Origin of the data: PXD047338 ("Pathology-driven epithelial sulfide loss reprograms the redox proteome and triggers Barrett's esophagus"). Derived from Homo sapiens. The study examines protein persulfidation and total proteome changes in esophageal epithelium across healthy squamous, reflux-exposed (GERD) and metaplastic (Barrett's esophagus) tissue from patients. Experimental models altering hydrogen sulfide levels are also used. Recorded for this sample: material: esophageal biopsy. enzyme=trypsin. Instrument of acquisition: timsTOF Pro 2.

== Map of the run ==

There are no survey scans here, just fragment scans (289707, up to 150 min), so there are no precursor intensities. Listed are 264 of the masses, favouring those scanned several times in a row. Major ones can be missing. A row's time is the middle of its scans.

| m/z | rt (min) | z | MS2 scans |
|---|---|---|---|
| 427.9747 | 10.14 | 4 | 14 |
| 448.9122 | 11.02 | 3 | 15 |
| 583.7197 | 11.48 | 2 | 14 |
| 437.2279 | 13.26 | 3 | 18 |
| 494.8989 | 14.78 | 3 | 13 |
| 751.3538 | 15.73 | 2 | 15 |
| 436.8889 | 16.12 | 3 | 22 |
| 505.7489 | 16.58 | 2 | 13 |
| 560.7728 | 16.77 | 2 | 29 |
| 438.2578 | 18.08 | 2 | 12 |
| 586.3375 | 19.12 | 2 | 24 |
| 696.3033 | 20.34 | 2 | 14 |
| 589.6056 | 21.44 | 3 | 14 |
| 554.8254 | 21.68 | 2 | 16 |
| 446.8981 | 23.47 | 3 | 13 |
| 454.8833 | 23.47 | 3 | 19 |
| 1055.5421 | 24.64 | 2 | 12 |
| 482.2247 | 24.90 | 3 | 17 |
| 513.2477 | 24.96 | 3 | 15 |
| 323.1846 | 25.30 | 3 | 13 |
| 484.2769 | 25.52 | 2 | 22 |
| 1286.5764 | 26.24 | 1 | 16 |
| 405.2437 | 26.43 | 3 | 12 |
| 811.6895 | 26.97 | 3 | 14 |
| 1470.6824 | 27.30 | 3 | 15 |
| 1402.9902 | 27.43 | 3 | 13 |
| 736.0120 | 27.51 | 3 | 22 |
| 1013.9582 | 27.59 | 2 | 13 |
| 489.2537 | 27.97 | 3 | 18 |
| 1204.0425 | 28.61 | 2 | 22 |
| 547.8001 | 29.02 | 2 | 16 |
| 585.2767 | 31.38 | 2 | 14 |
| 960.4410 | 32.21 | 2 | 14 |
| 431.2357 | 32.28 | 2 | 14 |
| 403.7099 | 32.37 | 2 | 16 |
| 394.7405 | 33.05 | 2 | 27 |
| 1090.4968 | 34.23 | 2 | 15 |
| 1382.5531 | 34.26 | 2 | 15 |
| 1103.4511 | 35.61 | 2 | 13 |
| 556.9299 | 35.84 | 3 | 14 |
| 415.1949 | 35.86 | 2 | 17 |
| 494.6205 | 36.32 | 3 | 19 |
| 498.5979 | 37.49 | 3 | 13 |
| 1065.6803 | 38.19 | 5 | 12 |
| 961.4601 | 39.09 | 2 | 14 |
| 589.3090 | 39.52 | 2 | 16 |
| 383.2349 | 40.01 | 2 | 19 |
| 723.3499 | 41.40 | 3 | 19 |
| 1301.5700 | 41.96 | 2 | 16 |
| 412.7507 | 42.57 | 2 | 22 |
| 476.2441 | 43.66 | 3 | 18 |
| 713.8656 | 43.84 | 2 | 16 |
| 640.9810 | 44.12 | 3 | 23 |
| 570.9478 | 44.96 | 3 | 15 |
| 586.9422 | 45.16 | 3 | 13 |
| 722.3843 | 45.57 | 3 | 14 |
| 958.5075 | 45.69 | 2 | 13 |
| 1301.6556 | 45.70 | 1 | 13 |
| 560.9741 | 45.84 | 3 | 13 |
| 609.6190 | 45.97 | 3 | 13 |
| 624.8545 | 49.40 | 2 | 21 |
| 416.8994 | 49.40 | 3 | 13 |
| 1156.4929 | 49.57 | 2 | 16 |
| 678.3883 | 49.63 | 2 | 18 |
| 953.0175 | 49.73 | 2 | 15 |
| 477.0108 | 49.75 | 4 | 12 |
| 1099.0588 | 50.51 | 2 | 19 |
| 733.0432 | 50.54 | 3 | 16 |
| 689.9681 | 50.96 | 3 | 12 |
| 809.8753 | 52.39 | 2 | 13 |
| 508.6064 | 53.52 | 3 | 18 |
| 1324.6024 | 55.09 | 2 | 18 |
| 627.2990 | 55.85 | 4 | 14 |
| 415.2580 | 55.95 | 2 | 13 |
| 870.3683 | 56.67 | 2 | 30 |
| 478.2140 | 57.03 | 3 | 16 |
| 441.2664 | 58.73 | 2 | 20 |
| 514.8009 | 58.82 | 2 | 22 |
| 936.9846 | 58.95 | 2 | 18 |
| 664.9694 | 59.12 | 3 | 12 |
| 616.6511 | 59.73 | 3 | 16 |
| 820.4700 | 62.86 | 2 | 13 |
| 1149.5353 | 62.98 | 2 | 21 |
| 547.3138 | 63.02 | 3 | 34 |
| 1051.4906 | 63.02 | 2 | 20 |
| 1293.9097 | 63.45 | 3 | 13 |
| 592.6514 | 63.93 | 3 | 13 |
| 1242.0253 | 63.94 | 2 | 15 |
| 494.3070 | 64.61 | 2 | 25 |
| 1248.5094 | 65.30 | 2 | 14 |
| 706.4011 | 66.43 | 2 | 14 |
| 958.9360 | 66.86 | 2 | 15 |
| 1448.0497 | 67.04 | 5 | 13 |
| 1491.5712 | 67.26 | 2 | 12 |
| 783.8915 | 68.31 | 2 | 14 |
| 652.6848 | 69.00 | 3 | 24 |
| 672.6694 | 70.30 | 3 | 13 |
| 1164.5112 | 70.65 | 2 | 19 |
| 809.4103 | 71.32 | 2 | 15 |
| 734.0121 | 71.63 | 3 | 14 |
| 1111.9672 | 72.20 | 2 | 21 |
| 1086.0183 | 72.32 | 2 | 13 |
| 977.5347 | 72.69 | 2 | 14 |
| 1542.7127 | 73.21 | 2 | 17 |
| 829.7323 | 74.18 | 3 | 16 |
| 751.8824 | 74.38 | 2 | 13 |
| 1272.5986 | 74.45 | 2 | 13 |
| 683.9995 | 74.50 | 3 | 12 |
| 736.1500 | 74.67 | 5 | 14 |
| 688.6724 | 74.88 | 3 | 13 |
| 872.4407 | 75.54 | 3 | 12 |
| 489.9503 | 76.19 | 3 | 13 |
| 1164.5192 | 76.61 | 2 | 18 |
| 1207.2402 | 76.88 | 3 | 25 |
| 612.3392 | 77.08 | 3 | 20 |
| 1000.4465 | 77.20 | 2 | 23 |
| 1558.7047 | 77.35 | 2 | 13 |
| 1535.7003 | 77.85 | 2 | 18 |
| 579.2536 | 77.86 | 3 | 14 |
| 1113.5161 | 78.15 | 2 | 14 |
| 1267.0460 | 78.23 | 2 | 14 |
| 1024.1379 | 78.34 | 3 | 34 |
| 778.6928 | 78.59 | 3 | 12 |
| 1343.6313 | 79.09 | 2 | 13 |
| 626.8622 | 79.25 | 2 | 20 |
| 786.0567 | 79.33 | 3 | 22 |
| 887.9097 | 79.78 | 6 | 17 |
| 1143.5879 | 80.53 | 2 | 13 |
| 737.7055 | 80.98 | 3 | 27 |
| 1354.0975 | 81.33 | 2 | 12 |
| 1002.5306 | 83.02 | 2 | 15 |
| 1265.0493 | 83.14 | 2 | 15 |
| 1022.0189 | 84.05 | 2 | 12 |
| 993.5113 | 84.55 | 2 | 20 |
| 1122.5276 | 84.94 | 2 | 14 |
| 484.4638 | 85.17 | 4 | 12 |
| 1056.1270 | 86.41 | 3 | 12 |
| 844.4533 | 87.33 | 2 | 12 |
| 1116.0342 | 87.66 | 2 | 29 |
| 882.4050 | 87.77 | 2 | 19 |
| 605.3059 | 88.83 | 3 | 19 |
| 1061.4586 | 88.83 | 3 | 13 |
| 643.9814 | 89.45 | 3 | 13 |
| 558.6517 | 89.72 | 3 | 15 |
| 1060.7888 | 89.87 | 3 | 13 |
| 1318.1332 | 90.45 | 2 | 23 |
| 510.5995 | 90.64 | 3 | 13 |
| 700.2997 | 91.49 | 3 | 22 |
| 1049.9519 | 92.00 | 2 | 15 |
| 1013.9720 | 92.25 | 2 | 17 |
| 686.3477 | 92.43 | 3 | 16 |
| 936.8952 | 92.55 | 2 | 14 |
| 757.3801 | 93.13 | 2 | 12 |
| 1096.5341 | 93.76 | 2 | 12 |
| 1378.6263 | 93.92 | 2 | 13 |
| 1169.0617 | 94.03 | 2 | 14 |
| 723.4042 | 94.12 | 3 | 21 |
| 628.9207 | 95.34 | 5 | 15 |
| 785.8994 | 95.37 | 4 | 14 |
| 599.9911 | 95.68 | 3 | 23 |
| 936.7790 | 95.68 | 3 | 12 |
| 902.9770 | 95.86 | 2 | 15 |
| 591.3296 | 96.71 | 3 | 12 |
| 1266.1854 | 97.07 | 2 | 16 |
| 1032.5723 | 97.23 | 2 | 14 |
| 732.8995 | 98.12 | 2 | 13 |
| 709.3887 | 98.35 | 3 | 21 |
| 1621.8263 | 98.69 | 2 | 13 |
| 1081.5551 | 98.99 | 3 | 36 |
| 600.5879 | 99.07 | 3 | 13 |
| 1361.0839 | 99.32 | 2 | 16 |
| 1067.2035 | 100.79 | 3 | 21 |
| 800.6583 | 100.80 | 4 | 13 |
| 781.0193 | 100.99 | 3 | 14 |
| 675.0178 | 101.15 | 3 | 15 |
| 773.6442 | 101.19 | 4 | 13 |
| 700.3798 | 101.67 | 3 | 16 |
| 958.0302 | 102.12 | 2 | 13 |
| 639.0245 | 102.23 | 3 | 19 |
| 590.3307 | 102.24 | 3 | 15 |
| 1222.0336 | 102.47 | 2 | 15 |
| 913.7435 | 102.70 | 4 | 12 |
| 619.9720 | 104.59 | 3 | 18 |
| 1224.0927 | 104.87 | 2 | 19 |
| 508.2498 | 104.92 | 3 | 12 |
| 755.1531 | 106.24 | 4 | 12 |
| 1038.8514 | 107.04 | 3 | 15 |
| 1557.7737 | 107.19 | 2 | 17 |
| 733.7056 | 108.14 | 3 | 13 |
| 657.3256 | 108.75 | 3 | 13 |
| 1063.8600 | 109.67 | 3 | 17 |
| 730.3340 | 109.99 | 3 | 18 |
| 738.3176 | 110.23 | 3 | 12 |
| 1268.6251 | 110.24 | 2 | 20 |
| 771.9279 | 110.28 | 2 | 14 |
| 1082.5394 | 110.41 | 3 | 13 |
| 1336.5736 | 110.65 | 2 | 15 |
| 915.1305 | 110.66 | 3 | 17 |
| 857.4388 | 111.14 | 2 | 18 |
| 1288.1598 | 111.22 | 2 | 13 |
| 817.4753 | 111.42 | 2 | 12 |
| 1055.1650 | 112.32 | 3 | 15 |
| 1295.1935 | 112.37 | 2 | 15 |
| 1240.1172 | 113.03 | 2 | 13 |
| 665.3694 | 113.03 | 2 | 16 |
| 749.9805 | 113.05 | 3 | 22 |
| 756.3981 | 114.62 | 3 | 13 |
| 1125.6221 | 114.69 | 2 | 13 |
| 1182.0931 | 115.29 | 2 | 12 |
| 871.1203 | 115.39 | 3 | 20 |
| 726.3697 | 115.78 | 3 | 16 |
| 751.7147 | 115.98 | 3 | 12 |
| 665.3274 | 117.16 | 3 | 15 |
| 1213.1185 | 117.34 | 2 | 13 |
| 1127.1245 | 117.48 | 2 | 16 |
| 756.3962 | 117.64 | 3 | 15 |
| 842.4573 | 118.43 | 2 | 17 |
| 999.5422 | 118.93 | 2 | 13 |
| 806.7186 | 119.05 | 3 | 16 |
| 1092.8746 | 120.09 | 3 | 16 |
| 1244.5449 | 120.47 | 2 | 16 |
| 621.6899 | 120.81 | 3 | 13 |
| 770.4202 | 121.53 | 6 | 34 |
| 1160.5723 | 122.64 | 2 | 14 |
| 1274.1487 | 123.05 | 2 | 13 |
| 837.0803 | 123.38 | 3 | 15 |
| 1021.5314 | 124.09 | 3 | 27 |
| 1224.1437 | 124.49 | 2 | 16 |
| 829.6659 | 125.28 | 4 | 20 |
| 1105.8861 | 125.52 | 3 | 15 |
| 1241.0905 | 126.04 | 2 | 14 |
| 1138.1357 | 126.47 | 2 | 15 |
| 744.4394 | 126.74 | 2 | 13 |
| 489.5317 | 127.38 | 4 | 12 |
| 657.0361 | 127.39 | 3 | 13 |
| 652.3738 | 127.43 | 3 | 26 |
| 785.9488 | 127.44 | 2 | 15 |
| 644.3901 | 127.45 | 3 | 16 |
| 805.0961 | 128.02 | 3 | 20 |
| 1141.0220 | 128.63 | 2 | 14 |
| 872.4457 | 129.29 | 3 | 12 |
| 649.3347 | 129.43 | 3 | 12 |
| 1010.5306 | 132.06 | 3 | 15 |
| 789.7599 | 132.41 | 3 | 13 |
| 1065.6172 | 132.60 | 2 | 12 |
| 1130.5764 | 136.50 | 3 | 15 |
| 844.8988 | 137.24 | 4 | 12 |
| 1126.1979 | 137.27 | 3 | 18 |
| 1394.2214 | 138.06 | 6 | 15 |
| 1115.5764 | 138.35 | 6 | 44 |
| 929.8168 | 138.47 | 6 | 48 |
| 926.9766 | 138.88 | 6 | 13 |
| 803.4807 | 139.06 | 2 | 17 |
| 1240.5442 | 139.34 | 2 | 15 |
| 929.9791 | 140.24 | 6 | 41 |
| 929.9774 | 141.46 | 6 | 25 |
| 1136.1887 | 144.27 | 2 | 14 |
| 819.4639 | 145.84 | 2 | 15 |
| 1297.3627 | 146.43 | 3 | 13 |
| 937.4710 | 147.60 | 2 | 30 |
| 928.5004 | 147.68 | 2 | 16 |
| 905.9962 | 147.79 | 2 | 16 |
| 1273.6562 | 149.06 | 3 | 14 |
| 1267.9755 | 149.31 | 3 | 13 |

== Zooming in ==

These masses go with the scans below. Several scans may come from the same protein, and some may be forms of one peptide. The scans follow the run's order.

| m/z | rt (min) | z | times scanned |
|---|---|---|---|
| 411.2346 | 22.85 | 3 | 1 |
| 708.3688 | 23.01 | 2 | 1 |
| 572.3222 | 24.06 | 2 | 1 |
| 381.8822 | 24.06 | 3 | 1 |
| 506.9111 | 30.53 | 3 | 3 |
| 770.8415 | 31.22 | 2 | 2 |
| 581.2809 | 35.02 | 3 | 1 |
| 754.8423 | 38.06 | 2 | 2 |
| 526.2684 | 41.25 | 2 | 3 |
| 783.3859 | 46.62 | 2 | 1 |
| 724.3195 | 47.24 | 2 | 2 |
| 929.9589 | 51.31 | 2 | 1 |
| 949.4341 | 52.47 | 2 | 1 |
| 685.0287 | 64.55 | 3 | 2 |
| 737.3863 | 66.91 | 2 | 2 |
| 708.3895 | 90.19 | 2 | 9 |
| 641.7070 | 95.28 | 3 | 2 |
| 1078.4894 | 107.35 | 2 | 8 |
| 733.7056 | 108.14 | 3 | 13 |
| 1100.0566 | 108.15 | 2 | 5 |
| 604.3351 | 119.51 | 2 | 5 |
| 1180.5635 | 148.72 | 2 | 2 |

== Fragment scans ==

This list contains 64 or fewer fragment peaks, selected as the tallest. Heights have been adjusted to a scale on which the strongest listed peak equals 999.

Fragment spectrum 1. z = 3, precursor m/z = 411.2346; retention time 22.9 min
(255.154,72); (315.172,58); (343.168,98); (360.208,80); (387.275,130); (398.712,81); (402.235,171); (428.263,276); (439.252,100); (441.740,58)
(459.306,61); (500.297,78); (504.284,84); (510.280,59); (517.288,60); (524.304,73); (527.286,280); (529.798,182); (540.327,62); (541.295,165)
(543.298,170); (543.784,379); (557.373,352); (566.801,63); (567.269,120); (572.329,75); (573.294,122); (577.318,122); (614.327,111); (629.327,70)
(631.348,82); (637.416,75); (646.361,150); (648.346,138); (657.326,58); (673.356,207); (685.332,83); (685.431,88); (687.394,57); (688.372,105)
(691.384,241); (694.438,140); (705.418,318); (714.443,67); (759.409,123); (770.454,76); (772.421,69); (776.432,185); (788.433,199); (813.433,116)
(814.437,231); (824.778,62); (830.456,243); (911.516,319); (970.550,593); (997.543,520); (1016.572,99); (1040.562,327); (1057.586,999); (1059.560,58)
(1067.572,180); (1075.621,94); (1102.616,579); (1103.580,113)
Matched peaks: y4 = 402.235; y6 = 705.418; y7 = 776.432; b3 = 343.168; b5 = 527.286; b7 = 830.456; b10(2+) = 543.298; y5-H2O = 540.327; y5-NH3 = 541.295; y6-H2O = 687.394; y6-NH3 = 688.372; y7-NH3 = 759.409; y10-H2O = 1057.586; b6-NH3 = 657.326; b7-NH3 = 813.433; b10-H2O = 1067.572; a3 = 315.172
Candidate sequences:
* REGIAFRPASK: very high
Source protein: Desmoglein-3 (DSG3, P32926)

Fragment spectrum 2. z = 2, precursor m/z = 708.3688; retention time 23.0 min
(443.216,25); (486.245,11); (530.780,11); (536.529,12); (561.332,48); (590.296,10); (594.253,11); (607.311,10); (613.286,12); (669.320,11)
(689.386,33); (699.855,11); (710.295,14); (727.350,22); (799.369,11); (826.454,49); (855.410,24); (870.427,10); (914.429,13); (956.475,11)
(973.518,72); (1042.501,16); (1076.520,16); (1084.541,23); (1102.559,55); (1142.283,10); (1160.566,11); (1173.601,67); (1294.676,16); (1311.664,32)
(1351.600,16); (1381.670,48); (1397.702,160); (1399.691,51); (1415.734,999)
Matched peaks: y5 = 561.332; y6 = 689.386; y7 = 826.454; y8 = 973.518; y9 = 1102.559; y10 = 1173.601; b5 = 590.296; b6 = 727.350; b7 = 855.410; y9-H2O = 1084.541; p-NH3(2+) = 699.855; p = 1415.734
Candidate sequences:
* NKAEFHQSVISR: very high
Source protein: Desmoglein-3 (DSG3, P32926)

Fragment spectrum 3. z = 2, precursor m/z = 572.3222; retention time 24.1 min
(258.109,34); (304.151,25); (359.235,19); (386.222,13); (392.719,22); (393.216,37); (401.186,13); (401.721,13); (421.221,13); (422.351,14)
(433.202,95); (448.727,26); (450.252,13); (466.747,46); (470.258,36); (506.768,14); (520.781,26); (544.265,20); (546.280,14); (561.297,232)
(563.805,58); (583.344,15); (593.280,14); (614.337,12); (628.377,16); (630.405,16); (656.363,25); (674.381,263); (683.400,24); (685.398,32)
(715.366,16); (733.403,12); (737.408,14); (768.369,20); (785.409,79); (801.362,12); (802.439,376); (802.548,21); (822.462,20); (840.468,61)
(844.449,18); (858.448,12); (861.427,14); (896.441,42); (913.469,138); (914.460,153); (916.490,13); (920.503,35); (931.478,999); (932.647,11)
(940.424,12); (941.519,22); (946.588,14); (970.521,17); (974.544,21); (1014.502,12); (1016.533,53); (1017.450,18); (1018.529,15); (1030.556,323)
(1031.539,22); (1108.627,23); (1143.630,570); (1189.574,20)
Matched peaks: y3 = 433.202; y4 = 561.297; y5 = 674.381; y6 = 802.439; y6(2+) = 401.721; y7 = 931.478; y8 = 1030.556; b4 = 470.258; b5 = 583.344; b7 = 840.468; y4-NH3 = 544.265; y5-H2O = 656.363; y6-NH3 = 785.409; y6-H2O(2+) = 392.719; y6-NH3(2+) = 393.216; y7-H2O = 913.469; y7-NH3 = 914.460; y8-H2O(2+) = 506.768; b7-H2O = 822.462; p-NH3(2+) = 563.805; p = 1143.630; internal EQ = 258.109
Candidate sequences:
* LVEQLKEER: very high
Source protein: Luc7-like protein 3 (LUC7L3, O95232)

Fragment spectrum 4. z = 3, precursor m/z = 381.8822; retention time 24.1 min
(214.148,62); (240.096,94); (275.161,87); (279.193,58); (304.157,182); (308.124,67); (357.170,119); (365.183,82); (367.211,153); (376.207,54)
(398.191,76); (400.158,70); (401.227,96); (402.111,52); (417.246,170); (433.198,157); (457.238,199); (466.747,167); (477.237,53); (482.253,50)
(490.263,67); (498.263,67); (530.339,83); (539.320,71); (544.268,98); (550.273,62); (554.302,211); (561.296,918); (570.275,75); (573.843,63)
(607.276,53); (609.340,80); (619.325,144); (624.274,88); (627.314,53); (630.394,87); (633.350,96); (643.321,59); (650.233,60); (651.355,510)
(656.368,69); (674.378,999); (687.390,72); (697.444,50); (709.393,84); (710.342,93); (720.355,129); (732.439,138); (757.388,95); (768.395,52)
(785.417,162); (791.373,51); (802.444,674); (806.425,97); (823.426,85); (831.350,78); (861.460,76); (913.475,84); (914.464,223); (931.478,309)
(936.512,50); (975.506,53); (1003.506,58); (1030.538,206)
The same neutral mass as scan 3, at another charge and at about the same time. Shared peaks include scan 3's y3, y4, y5, y6, y7 and y8.
Matched peaks: y2 = 304.157; y3 = 433.198; y4 = 561.296; y5 = 674.378; y6 = 802.444; y7 = 931.478; y8 = 1030.538; y4-NH3 = 544.268; y5-H2O = 656.368; y6-NH3 = 785.417; y7-H2O = 913.475; y7-NH3 = 914.464; y7-H2O(2+) = 457.238; p-NH3(3+) = 376.207
Candidate sequences:
* LVEQLKEER: very high
Source protein: Luc7-like protein 3 (LUC7L3, O95232)

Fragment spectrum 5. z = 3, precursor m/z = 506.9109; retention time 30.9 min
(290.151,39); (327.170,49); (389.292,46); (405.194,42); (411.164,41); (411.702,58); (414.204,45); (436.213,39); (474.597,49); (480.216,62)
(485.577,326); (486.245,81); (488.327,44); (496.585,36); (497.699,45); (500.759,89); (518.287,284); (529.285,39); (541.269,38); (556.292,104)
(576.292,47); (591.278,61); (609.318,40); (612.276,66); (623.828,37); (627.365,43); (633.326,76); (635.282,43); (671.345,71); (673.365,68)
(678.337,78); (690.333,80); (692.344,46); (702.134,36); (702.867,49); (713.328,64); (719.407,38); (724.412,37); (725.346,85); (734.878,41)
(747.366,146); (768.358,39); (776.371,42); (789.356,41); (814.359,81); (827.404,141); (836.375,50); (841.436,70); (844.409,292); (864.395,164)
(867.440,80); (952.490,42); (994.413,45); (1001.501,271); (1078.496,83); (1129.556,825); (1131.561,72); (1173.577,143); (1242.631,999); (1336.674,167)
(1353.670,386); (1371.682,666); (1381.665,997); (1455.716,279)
Matched peaks: y4 = 518.287; y5 = 633.326; y6 = 690.333; y7 = 747.366; y8 = 844.409; y9(2+) = 500.759; y10 = 1129.556; y11 = 1242.631; y12 = 1371.682; y8-NH3 = 827.404; y8-NH3(2+) = 414.204; y12-H2O = 1353.670; p-CH4SO(3+) = 485.577
Candidate sequences:
* M[Oxidation]ELERPGGN[Deamidated]EITR: very high
Source protein: Fibrinogen alpha chain (FGA, P02671)

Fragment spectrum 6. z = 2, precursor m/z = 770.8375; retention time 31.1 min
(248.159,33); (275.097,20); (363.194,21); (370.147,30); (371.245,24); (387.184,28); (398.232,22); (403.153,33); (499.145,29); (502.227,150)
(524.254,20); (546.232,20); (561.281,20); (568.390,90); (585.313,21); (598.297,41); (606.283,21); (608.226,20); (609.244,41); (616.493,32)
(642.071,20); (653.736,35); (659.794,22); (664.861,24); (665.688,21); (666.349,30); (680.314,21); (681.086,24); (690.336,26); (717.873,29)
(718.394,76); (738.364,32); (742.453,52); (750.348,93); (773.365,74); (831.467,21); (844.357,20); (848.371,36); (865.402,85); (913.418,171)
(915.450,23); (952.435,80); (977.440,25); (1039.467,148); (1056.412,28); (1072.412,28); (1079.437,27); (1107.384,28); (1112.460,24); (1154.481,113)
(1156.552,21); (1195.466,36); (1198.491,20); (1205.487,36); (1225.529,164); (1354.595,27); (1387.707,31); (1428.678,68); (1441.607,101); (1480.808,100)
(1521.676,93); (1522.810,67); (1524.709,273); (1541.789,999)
Matched peaks: y2 = 248.159; y5 = 680.314; y7 = 865.402; y8 = 952.435; y9 = 1039.467; y10 = 1154.481; y11 = 1225.529; y13 = 1441.607; b4 = 387.184; y7-NH3 = 848.371
Candidate sequences:
* VSEADSSNADW[Dioxidation]VTK: high
Source protein: Complement factor B (CFB, P00751)

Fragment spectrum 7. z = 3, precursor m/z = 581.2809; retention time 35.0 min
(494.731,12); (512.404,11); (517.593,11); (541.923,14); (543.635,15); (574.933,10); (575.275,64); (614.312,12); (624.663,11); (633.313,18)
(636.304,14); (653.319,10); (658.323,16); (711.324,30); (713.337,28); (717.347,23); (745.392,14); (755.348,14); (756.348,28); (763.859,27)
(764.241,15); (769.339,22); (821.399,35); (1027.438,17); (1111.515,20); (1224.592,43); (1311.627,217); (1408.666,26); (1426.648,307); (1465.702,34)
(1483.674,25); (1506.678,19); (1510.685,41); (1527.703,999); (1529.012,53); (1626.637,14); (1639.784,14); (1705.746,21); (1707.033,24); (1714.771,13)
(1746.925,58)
Matched peaks: no assignments
Candidate sequences: no peptide assigned

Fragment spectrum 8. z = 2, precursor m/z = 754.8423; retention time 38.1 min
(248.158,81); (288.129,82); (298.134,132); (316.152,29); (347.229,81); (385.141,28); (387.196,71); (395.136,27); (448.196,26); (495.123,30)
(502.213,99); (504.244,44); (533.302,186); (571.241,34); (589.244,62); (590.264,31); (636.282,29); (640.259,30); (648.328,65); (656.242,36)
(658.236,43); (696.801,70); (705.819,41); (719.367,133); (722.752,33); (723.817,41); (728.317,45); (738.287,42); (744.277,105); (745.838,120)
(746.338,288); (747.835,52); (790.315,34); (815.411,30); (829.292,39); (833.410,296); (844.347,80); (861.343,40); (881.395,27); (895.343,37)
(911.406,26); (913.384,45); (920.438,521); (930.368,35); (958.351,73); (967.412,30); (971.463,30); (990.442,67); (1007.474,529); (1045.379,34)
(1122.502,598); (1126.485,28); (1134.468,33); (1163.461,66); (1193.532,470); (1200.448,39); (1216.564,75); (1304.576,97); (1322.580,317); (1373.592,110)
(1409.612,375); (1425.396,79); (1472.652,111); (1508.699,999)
Compared with scan 6, this peptide measures about 31.99 Da lighter. Shared peaks include that scan's y2. Shifted by that mass: scan 6's y5 to 648.328, y7 to 833.410, y8 to 920.438, y9 to 1007.474, y10 to 1122.502.
Matched peaks: y2 = 248.158; y3 = 347.229; y4 = 533.302; y5 = 648.328; y6 = 719.367; y7 = 833.410; y8 = 920.438; y9 = 1007.474; y9(2+) = 504.244; y10 = 1122.502; y11 = 1193.532; y12 = 1322.580; y13 = 1409.612; b3 = 316.152; b5 = 502.213; b6 = 589.244; b8 = 790.315; b9 = 861.343; y7-H2O = 815.411; y9-NH3 = 990.442; y12-H2O = 1304.576; y13-NH3(2+) = 696.801; b3-H2O = 298.134; b6-H2O = 571.241; b10-H2O = 958.351; p-H2O(2+) = 745.838; p-NH3(2+) = 746.338
Candidate sequences:
* VSEADSSNADWVTK: very high
Source protein: Complement factor B (CFB, P00751)

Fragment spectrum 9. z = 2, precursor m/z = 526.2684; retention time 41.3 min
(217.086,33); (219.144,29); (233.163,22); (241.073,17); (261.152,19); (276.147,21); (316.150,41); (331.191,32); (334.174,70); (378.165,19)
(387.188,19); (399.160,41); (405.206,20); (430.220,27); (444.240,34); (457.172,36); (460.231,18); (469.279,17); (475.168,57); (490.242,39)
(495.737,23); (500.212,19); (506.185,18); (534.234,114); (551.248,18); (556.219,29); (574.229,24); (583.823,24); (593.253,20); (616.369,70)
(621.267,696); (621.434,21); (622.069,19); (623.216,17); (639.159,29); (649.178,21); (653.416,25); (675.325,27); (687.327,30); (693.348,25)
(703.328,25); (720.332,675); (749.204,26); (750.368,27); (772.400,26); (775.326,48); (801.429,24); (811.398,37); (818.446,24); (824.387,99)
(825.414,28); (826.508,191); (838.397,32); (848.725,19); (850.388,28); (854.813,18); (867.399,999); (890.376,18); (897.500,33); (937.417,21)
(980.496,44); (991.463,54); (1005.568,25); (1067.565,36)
Matched peaks: y4 = 534.234; y5 = 621.267; y6 = 720.332; y7 = 867.399; y8 = 980.496; y3-H2O = 387.188; internal FVS = 334.174
Candidate sequences:
* ALFVSEEEK: very high
Source protein: Complement factor B (CFB, P00751)

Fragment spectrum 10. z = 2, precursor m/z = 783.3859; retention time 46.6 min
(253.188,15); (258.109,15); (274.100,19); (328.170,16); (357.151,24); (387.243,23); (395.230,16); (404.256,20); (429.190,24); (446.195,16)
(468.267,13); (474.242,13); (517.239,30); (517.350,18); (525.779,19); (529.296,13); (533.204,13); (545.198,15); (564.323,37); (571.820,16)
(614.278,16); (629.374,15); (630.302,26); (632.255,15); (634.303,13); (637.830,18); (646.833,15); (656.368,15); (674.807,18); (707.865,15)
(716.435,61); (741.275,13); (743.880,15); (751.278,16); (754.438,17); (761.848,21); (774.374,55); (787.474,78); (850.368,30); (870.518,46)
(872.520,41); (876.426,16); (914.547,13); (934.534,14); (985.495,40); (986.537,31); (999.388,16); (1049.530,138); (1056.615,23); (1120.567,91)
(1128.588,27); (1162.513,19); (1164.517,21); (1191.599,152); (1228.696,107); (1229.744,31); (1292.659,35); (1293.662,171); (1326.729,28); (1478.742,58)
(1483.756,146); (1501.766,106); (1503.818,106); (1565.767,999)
Matched peaks: y3 = 404.256; y4 = 517.350; y6 = 716.435; y7 = 787.474; y9 = 1049.530; y10 = 1120.567; y11 = 1191.599; y12 = 1292.659; y12(2+) = 646.833; y13 = 1478.742; b4 = 446.195; b5 = 517.239; b6 = 632.255; b11 = 1162.513; y12-H2O(2+) = 637.830; b3-H2O = 357.151; p-H2O(2+) = 774.374; p = 1565.767; internal AAD = 258.109
Candidate sequences:
* SWTAADM[Oxidation]AAQITKR: very high
Source protein: HLA class I histocompatibility antigen, A alpha chain (HLA-A, P04439) (or a close relative)

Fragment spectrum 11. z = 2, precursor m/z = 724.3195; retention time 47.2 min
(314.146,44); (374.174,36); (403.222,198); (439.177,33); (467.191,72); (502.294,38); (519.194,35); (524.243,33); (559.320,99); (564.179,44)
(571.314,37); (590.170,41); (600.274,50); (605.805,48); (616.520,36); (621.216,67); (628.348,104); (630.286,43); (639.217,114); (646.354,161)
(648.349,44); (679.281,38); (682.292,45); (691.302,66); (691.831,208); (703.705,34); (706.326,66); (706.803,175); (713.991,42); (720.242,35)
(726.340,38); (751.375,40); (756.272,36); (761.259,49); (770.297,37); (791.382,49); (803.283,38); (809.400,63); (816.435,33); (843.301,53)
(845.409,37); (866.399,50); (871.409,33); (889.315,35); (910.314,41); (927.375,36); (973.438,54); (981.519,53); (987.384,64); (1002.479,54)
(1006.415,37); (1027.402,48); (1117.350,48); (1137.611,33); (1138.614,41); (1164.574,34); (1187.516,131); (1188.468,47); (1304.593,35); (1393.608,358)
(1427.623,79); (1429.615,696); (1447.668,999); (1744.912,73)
Matched peaks: y3 = 403.222; y4 = 502.294; y5 = 559.320; y6 = 646.354; y7 = 809.400; b6 = 639.217; b8 = 889.315; y6-H2O = 628.348; b5-H2O = 564.179; b6-H2O = 621.216; b10-H2O = 1027.402
Candidate sequences:
* ELAEDGYSGVEVR with an aluminium ion in place of three protons (+23.958 Da) (unlocalised): low
Source protein: Small ribosomal subunit protein uS3 (RPS3, P23396), if the peptide is right

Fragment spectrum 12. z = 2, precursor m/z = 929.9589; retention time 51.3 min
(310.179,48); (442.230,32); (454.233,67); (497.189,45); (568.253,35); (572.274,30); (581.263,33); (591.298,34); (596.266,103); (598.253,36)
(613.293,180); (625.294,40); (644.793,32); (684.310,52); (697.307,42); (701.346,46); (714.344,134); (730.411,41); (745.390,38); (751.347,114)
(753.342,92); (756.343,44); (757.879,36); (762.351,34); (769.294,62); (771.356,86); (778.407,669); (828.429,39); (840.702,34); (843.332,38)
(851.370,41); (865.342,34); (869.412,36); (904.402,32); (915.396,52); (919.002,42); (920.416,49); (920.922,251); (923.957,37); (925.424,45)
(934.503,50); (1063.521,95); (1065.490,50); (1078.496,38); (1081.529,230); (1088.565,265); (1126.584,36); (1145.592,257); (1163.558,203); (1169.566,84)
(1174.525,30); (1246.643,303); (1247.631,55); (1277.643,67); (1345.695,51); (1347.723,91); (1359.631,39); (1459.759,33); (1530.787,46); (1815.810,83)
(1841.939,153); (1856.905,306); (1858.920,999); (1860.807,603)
Matched peaks: y2 = 310.179; y4 = 454.233; y7 = 778.407; y9 = 934.503; y11 = 1088.565; y12 = 1145.592; y13 = 1246.643; y14 = 1345.695; y15 = 1459.759; y16 = 1530.787; b7 = 613.293; b8 = 714.344; b9 = 771.356; b11 = 925.424; b13 = 1081.529; b15 = 1277.643; b7-NH3 = 596.266; b8-NH3 = 697.307; b9-H2O = 753.342; b13-H2O = 1063.521; p = 1858.920
Candidate sequences:
* GAEAANVTGPGGVPVQGSKY: very high
Source protein: Y-box-binding protein 1 (YBX1, P67809)

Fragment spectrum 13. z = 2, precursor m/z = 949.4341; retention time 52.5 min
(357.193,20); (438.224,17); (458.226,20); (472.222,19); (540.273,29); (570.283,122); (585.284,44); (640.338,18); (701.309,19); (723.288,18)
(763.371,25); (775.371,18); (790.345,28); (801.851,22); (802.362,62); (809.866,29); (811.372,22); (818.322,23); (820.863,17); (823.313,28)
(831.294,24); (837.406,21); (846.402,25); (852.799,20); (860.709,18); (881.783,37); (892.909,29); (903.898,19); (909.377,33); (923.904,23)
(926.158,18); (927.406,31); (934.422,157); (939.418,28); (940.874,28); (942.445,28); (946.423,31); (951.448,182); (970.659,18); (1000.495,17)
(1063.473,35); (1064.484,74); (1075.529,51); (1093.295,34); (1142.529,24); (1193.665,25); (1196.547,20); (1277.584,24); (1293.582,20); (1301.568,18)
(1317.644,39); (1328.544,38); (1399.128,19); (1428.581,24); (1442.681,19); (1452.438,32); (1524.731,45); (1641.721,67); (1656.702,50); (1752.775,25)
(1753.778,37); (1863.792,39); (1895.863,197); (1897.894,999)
Matched peaks: y5 = 570.283; y9 = 934.422; y13 = 1428.581; y15 = 1656.702; b5 = 585.284; b12 = 1328.544
Candidate sequences:
* LQDLDTDYGSGYPNDPK: high
Source protein: Ribonuclease H2 subunit A (RNASEH2A, O75792)

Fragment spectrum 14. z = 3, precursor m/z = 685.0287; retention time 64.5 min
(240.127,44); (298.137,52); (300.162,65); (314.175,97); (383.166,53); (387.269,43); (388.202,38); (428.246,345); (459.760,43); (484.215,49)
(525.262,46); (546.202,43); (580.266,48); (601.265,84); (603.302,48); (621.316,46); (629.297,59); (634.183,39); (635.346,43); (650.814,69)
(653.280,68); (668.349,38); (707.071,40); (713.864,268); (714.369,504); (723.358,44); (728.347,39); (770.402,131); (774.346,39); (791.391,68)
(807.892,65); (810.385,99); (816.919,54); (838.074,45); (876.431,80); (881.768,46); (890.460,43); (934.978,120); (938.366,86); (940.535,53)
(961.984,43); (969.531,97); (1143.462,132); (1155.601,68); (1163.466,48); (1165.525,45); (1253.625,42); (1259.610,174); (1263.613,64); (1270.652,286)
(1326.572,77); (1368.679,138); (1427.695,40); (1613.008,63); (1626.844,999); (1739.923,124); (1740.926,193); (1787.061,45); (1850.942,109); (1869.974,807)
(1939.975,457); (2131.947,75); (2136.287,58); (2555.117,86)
Matched peaks: y4 = 428.246; y9 = 969.531; y11 = 1155.601; y12 = 1270.652; y14(2+) = 713.864; y15(2+) = 770.402; y16 = 1626.844; y17 = 1739.923; y18(2+) = 934.978; y19 = 1939.975; b3 = 314.175; b13(2+) = 635.346; y12-NH3 = 1253.625; y18-H2O = 1850.942; y19-NH3(2+) = 961.984; y17 iso1 = 1740.926
Candidate sequences:
* LAEISLGVDGEGKEVQPPSK: very high
Source protein: Desmoglein-3 (DSG3, P32926)

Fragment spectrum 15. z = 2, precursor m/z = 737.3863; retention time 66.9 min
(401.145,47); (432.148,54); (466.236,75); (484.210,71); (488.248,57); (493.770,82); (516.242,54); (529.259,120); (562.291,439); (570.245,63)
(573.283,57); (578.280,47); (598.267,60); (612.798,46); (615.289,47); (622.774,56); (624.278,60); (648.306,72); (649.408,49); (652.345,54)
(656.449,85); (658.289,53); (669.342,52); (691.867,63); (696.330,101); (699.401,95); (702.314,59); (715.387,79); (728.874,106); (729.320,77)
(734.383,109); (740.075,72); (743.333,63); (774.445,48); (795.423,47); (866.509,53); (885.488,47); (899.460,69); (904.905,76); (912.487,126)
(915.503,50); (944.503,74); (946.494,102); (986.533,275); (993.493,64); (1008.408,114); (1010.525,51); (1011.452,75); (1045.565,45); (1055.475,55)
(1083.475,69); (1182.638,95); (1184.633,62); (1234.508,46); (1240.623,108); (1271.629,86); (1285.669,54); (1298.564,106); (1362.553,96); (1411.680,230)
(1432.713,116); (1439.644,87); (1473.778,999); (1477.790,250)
Matched peaks: y5 = 562.291; y7 = 774.445; y9 = 986.533; y9(2+) = 493.770; y11 = 1182.638; b4 = 488.248; b8 = 912.487; p-NH3(2+) = 728.874
Candidate sequences:
* M[Dioxidation]KPVPDLVPGNFK: low
Source protein: Fibrinogen alpha chain (FGA, P02671), if the peptide is right

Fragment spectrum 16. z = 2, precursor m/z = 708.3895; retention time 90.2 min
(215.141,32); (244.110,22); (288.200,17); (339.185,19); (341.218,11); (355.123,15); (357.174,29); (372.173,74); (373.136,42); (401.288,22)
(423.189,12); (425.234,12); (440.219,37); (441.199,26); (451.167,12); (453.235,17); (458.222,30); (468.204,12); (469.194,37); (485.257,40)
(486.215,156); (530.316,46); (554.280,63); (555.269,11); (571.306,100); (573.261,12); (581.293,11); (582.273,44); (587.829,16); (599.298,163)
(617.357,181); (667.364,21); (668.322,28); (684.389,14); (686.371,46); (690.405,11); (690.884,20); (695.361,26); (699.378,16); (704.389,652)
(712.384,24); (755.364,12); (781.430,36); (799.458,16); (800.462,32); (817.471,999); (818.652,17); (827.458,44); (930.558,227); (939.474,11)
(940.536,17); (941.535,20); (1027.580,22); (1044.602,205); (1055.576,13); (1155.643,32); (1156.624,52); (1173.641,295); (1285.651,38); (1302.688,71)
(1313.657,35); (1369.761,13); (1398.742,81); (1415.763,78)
Matched peaks: y2 = 288.200; y3 = 401.288; y5 = 617.357; y6 = 704.389; y7 = 817.471; y8 = 930.558; y9 = 1044.602; y10 = 1173.641; y11 = 1302.688; b3 = 372.173; b4 = 486.215; b5 = 599.298; b6 = 712.384; y6-H2O = 686.371; y7-H2O = 799.458; y9-NH3 = 1027.580; y10-H2O = 1155.643; y10-NH3 = 1156.624; y11-NH3 = 1285.651; b4-H2O = 468.204; b4-NH3 = 469.194; b5-H2O = 581.293; b5-NH3 = 582.273; b6-NH3 = 695.361; a2 = 215.141; a4 = 458.222; a5 = 571.306; a6 = 684.389; p-H2O(2+) = 699.378; p = 1415.763; internal NIL = 341.218; internal EEN-H2O = 355.123; internal ENI = 357.174; internal EEN = 373.136
Candidate sequences:
* IEENILSSELLR: very high
Source protein: Desmoglein-3 (DSG3, P32926)

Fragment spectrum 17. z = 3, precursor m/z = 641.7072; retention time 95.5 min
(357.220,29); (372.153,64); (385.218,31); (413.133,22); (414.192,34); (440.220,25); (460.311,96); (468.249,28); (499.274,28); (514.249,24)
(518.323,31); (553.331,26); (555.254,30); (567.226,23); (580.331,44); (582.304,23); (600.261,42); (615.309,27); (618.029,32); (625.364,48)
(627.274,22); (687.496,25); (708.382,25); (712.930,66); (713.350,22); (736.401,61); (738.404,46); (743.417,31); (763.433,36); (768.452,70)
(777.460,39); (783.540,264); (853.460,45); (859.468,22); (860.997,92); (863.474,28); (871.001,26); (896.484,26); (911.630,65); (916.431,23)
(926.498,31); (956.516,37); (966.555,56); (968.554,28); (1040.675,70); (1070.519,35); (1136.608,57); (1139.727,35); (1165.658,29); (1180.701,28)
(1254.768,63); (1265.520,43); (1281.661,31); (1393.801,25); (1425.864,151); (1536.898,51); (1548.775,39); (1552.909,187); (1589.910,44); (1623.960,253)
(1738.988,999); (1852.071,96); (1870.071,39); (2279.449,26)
Matched peaks: y4 = 460.311; y7 = 783.540; y8 = 911.630; y9 = 1040.675; y10 = 1139.727; y11 = 1254.768; y13(2+) = 712.930; y14(2+) = 777.460; y16 = 1738.988; y16(3+) = 580.331; y17 = 1852.071; y17(3+) = 618.029; y14-NH3 = 1536.898; y14-H2O(2+) = 768.452; y16-H2O(2+) = 860.997; internal NAQ[Deamidated]G = 372.153
Candidate sequences:
* ALNAQ[Deamidated]GLDVEKPLILTVK: low
* ALN[Deamidated]AQGLDVEKPLILTVK: very low
Source protein: Desmoglein-3 (DSG3, P32926)

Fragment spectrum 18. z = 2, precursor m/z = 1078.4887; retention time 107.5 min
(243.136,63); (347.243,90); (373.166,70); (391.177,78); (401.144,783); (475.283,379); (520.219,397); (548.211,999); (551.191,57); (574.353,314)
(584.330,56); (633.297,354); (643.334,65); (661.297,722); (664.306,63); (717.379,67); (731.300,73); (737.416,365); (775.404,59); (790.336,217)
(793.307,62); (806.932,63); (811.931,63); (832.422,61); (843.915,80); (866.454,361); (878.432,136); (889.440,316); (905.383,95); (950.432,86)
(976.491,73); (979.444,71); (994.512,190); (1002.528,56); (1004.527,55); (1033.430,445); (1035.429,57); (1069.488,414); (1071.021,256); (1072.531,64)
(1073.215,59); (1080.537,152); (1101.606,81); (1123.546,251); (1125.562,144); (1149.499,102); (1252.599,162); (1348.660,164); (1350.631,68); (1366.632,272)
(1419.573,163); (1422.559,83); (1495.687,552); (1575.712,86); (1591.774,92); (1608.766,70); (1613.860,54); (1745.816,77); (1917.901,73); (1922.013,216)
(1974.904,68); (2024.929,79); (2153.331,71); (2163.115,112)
Matched peaks: no assignments
Candidate sequences: no confident match

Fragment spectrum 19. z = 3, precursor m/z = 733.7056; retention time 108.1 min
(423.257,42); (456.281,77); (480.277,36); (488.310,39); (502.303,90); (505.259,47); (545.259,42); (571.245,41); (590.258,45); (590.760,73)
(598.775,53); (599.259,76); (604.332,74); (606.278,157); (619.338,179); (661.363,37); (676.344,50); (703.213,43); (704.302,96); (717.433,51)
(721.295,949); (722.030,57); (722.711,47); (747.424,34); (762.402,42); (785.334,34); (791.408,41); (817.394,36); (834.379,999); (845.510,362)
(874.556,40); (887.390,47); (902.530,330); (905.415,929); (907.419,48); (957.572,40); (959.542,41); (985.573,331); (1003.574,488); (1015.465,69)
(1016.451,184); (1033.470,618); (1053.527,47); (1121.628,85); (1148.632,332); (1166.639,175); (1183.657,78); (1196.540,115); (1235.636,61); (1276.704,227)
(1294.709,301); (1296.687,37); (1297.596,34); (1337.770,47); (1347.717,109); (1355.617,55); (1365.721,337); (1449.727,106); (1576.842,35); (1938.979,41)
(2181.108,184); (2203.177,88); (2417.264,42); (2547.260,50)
Matched peaks: y5 = 606.278; y6 = 721.295; y7 = 834.379; y8 = 905.415; y9 = 1033.470; y10 = 1196.540; y10(2+) = 598.775; y11 = 1297.596; b4 = 456.281; b5 = 619.338; b7 = 845.510; b7(2+) = 423.257; b8 = 902.530; b9 = 1003.574; b9(2+) = 502.303; b10 = 1166.639; b11 = 1294.709; b12 = 1365.721; b17 = 1938.979; y8-H2O = 887.390; y9-H2O = 1015.465; y9-NH3 = 1016.451; y10-NH3(2+) = 590.258; b9-H2O = 985.573; b10-H2O = 1148.632; b11-H2O = 1276.704; b12-H2O = 1347.717; b14-NH3 = 1576.842
Candidate sequences:
* KLVDYILGTYQAIDEDTNK: very high
Source protein: Desmoglein-3 (DSG3, P32926)

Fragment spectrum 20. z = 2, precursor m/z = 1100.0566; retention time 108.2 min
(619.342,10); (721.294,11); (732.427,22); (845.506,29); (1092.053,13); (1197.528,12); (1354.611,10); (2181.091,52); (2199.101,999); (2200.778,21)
Same neutral mass as scan 19, in a different charge state and at about the same time. The peaks in common include that scan's b5, b7 and y6.
Matched peaks: y6 = 721.294; y12 = 1354.611; b5 = 619.342; b6 = 732.427; b7 = 845.506; p = 2199.101
Candidate sequences:
* KLVDYILGTYQAIDEDTNK: low
Source protein: Desmoglein-3 (DSG3, P32926), if the peptide is right

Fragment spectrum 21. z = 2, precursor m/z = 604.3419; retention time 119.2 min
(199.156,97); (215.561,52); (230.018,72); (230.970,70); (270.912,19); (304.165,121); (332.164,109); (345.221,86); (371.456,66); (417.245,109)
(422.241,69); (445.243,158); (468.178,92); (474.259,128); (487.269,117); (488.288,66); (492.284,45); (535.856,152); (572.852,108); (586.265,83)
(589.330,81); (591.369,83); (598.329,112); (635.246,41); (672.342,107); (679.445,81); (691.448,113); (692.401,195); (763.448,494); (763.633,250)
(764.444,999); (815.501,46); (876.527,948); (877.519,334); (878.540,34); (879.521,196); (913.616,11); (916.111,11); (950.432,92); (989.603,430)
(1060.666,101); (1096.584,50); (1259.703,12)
Matched peaks: y4 = 492.284; y5 = 591.369; y6 = 692.401; y7 = 763.448; y8 = 876.527; y9 = 989.603; y10 = 1060.666; b3 = 332.164; b4 = 445.243; a3 = 304.165
Candidate sequences:
* M[Oxidation]ALLATVLGRF: very high
Source protein: Multifunctional protein CAD (CAD, P27708)

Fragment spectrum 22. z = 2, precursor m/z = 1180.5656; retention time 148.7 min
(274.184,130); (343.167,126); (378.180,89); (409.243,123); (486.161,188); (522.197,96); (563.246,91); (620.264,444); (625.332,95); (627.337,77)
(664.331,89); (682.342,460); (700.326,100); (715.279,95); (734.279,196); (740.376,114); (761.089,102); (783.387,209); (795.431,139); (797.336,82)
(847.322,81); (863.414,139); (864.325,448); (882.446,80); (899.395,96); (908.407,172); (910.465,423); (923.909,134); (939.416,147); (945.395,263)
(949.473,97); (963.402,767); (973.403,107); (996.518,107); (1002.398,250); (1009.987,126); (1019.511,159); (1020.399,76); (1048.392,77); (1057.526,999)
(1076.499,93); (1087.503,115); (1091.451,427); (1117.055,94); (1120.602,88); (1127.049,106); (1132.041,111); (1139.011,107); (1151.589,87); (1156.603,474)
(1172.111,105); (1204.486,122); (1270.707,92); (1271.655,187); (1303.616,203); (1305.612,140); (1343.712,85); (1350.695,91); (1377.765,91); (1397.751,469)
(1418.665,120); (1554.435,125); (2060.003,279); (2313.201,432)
Matched peaks: y2 = 274.184; y5 = 625.332; y6 = 682.342; y7 = 795.431; y8 = 910.465; y9 = 1057.526; y10 = 1156.603; y13 = 1397.751; b4 = 343.167; b6 = 563.246; b7 = 620.264; b9 = 864.325; b10 = 963.402; b12 = 1091.451; b14 = 1303.616; y6-H2O = 664.331; b10-H2O = 945.395; b11-H2O = 1002.398
Candidate sequences:
* [Acetyl]-SGGVYGGDEVGALVFDIGSYTVR: very high
Source protein: Actin-like protein 6A (ACTL6A, O96019)

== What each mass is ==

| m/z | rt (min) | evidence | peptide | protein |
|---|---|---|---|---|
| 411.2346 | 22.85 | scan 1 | REGIAFRPASK | DSG3 |
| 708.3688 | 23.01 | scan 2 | NKAEFHQSVISR | DSG3 |
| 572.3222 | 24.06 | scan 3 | LVEQLKEER | LUC7L3 |
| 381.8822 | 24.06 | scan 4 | LVEQLKEER | LUC7L3 |
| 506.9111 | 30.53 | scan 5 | M[Oxidation]ELERPGGN[Deamidated]EITR | FGA |
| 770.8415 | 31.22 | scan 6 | VSEADSSNADW[Dioxidation]VTK | CFB |
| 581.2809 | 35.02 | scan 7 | not assigned | - |
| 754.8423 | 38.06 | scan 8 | VSEADSSNADWVTK | CFB |
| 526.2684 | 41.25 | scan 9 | ALFVSEEEK | CFB |
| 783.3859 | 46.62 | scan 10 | SWTAADM[Oxidation]AAQITKR | HLA-A (or a close relative) |
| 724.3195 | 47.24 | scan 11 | ELAEDGYSGVEVR and an aluminium ion in place of three protons (+23.958 Da), position not fixed by the fragments (only a guess) | RPS3, if the peptide is right |
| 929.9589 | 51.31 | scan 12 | GAEAANVTGPGGVPVQGSKY | YBX1 |
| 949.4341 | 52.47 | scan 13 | LQDLDTDYGSGYPNDPK | RNASEH2A |
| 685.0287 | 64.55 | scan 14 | LAEISLGVDGEGKEVQPPSK | DSG3 |
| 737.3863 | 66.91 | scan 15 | M[Dioxidation]KPVPDLVPGNFK (only a guess) | FGA, if the peptide is right |
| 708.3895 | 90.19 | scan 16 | IEENILSSELLR | DSG3 |
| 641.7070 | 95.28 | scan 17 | ALNAQ[Deamidated]GLDVEKPLILTVK (site uncertain) | DSG3 |
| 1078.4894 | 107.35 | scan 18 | not assigned | - |
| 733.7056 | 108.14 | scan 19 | KLVDYILGTYQAIDEDTNK | DSG3 |
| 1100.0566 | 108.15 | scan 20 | KLVDYILGTYQAIDEDTNK (uncertain) | DSG3, if the peptide is right |
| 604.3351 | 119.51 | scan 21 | M[Oxidation]ALLATVLGRF | CAD |
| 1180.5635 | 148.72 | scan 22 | [Acetyl]-SGGVYGGDEVGALVFDIGSYTVR | ACTL6A |

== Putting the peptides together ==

- Scans 1, 2, 14, 16, 17 and 19: 6 peptides of Desmoglein-3 (DSG3, P32926). These scans cover residues 129-146, 276-287, 351-362, 378-388, 400-418 and 856-875 of its 999 residues. Scan 20 may belong here too.
- Scans 6, 8 and 9: 2 peptides of Complement factor B (CFB, P00751). These scans cover residues 324-337 and 630-638 of its 764 residues.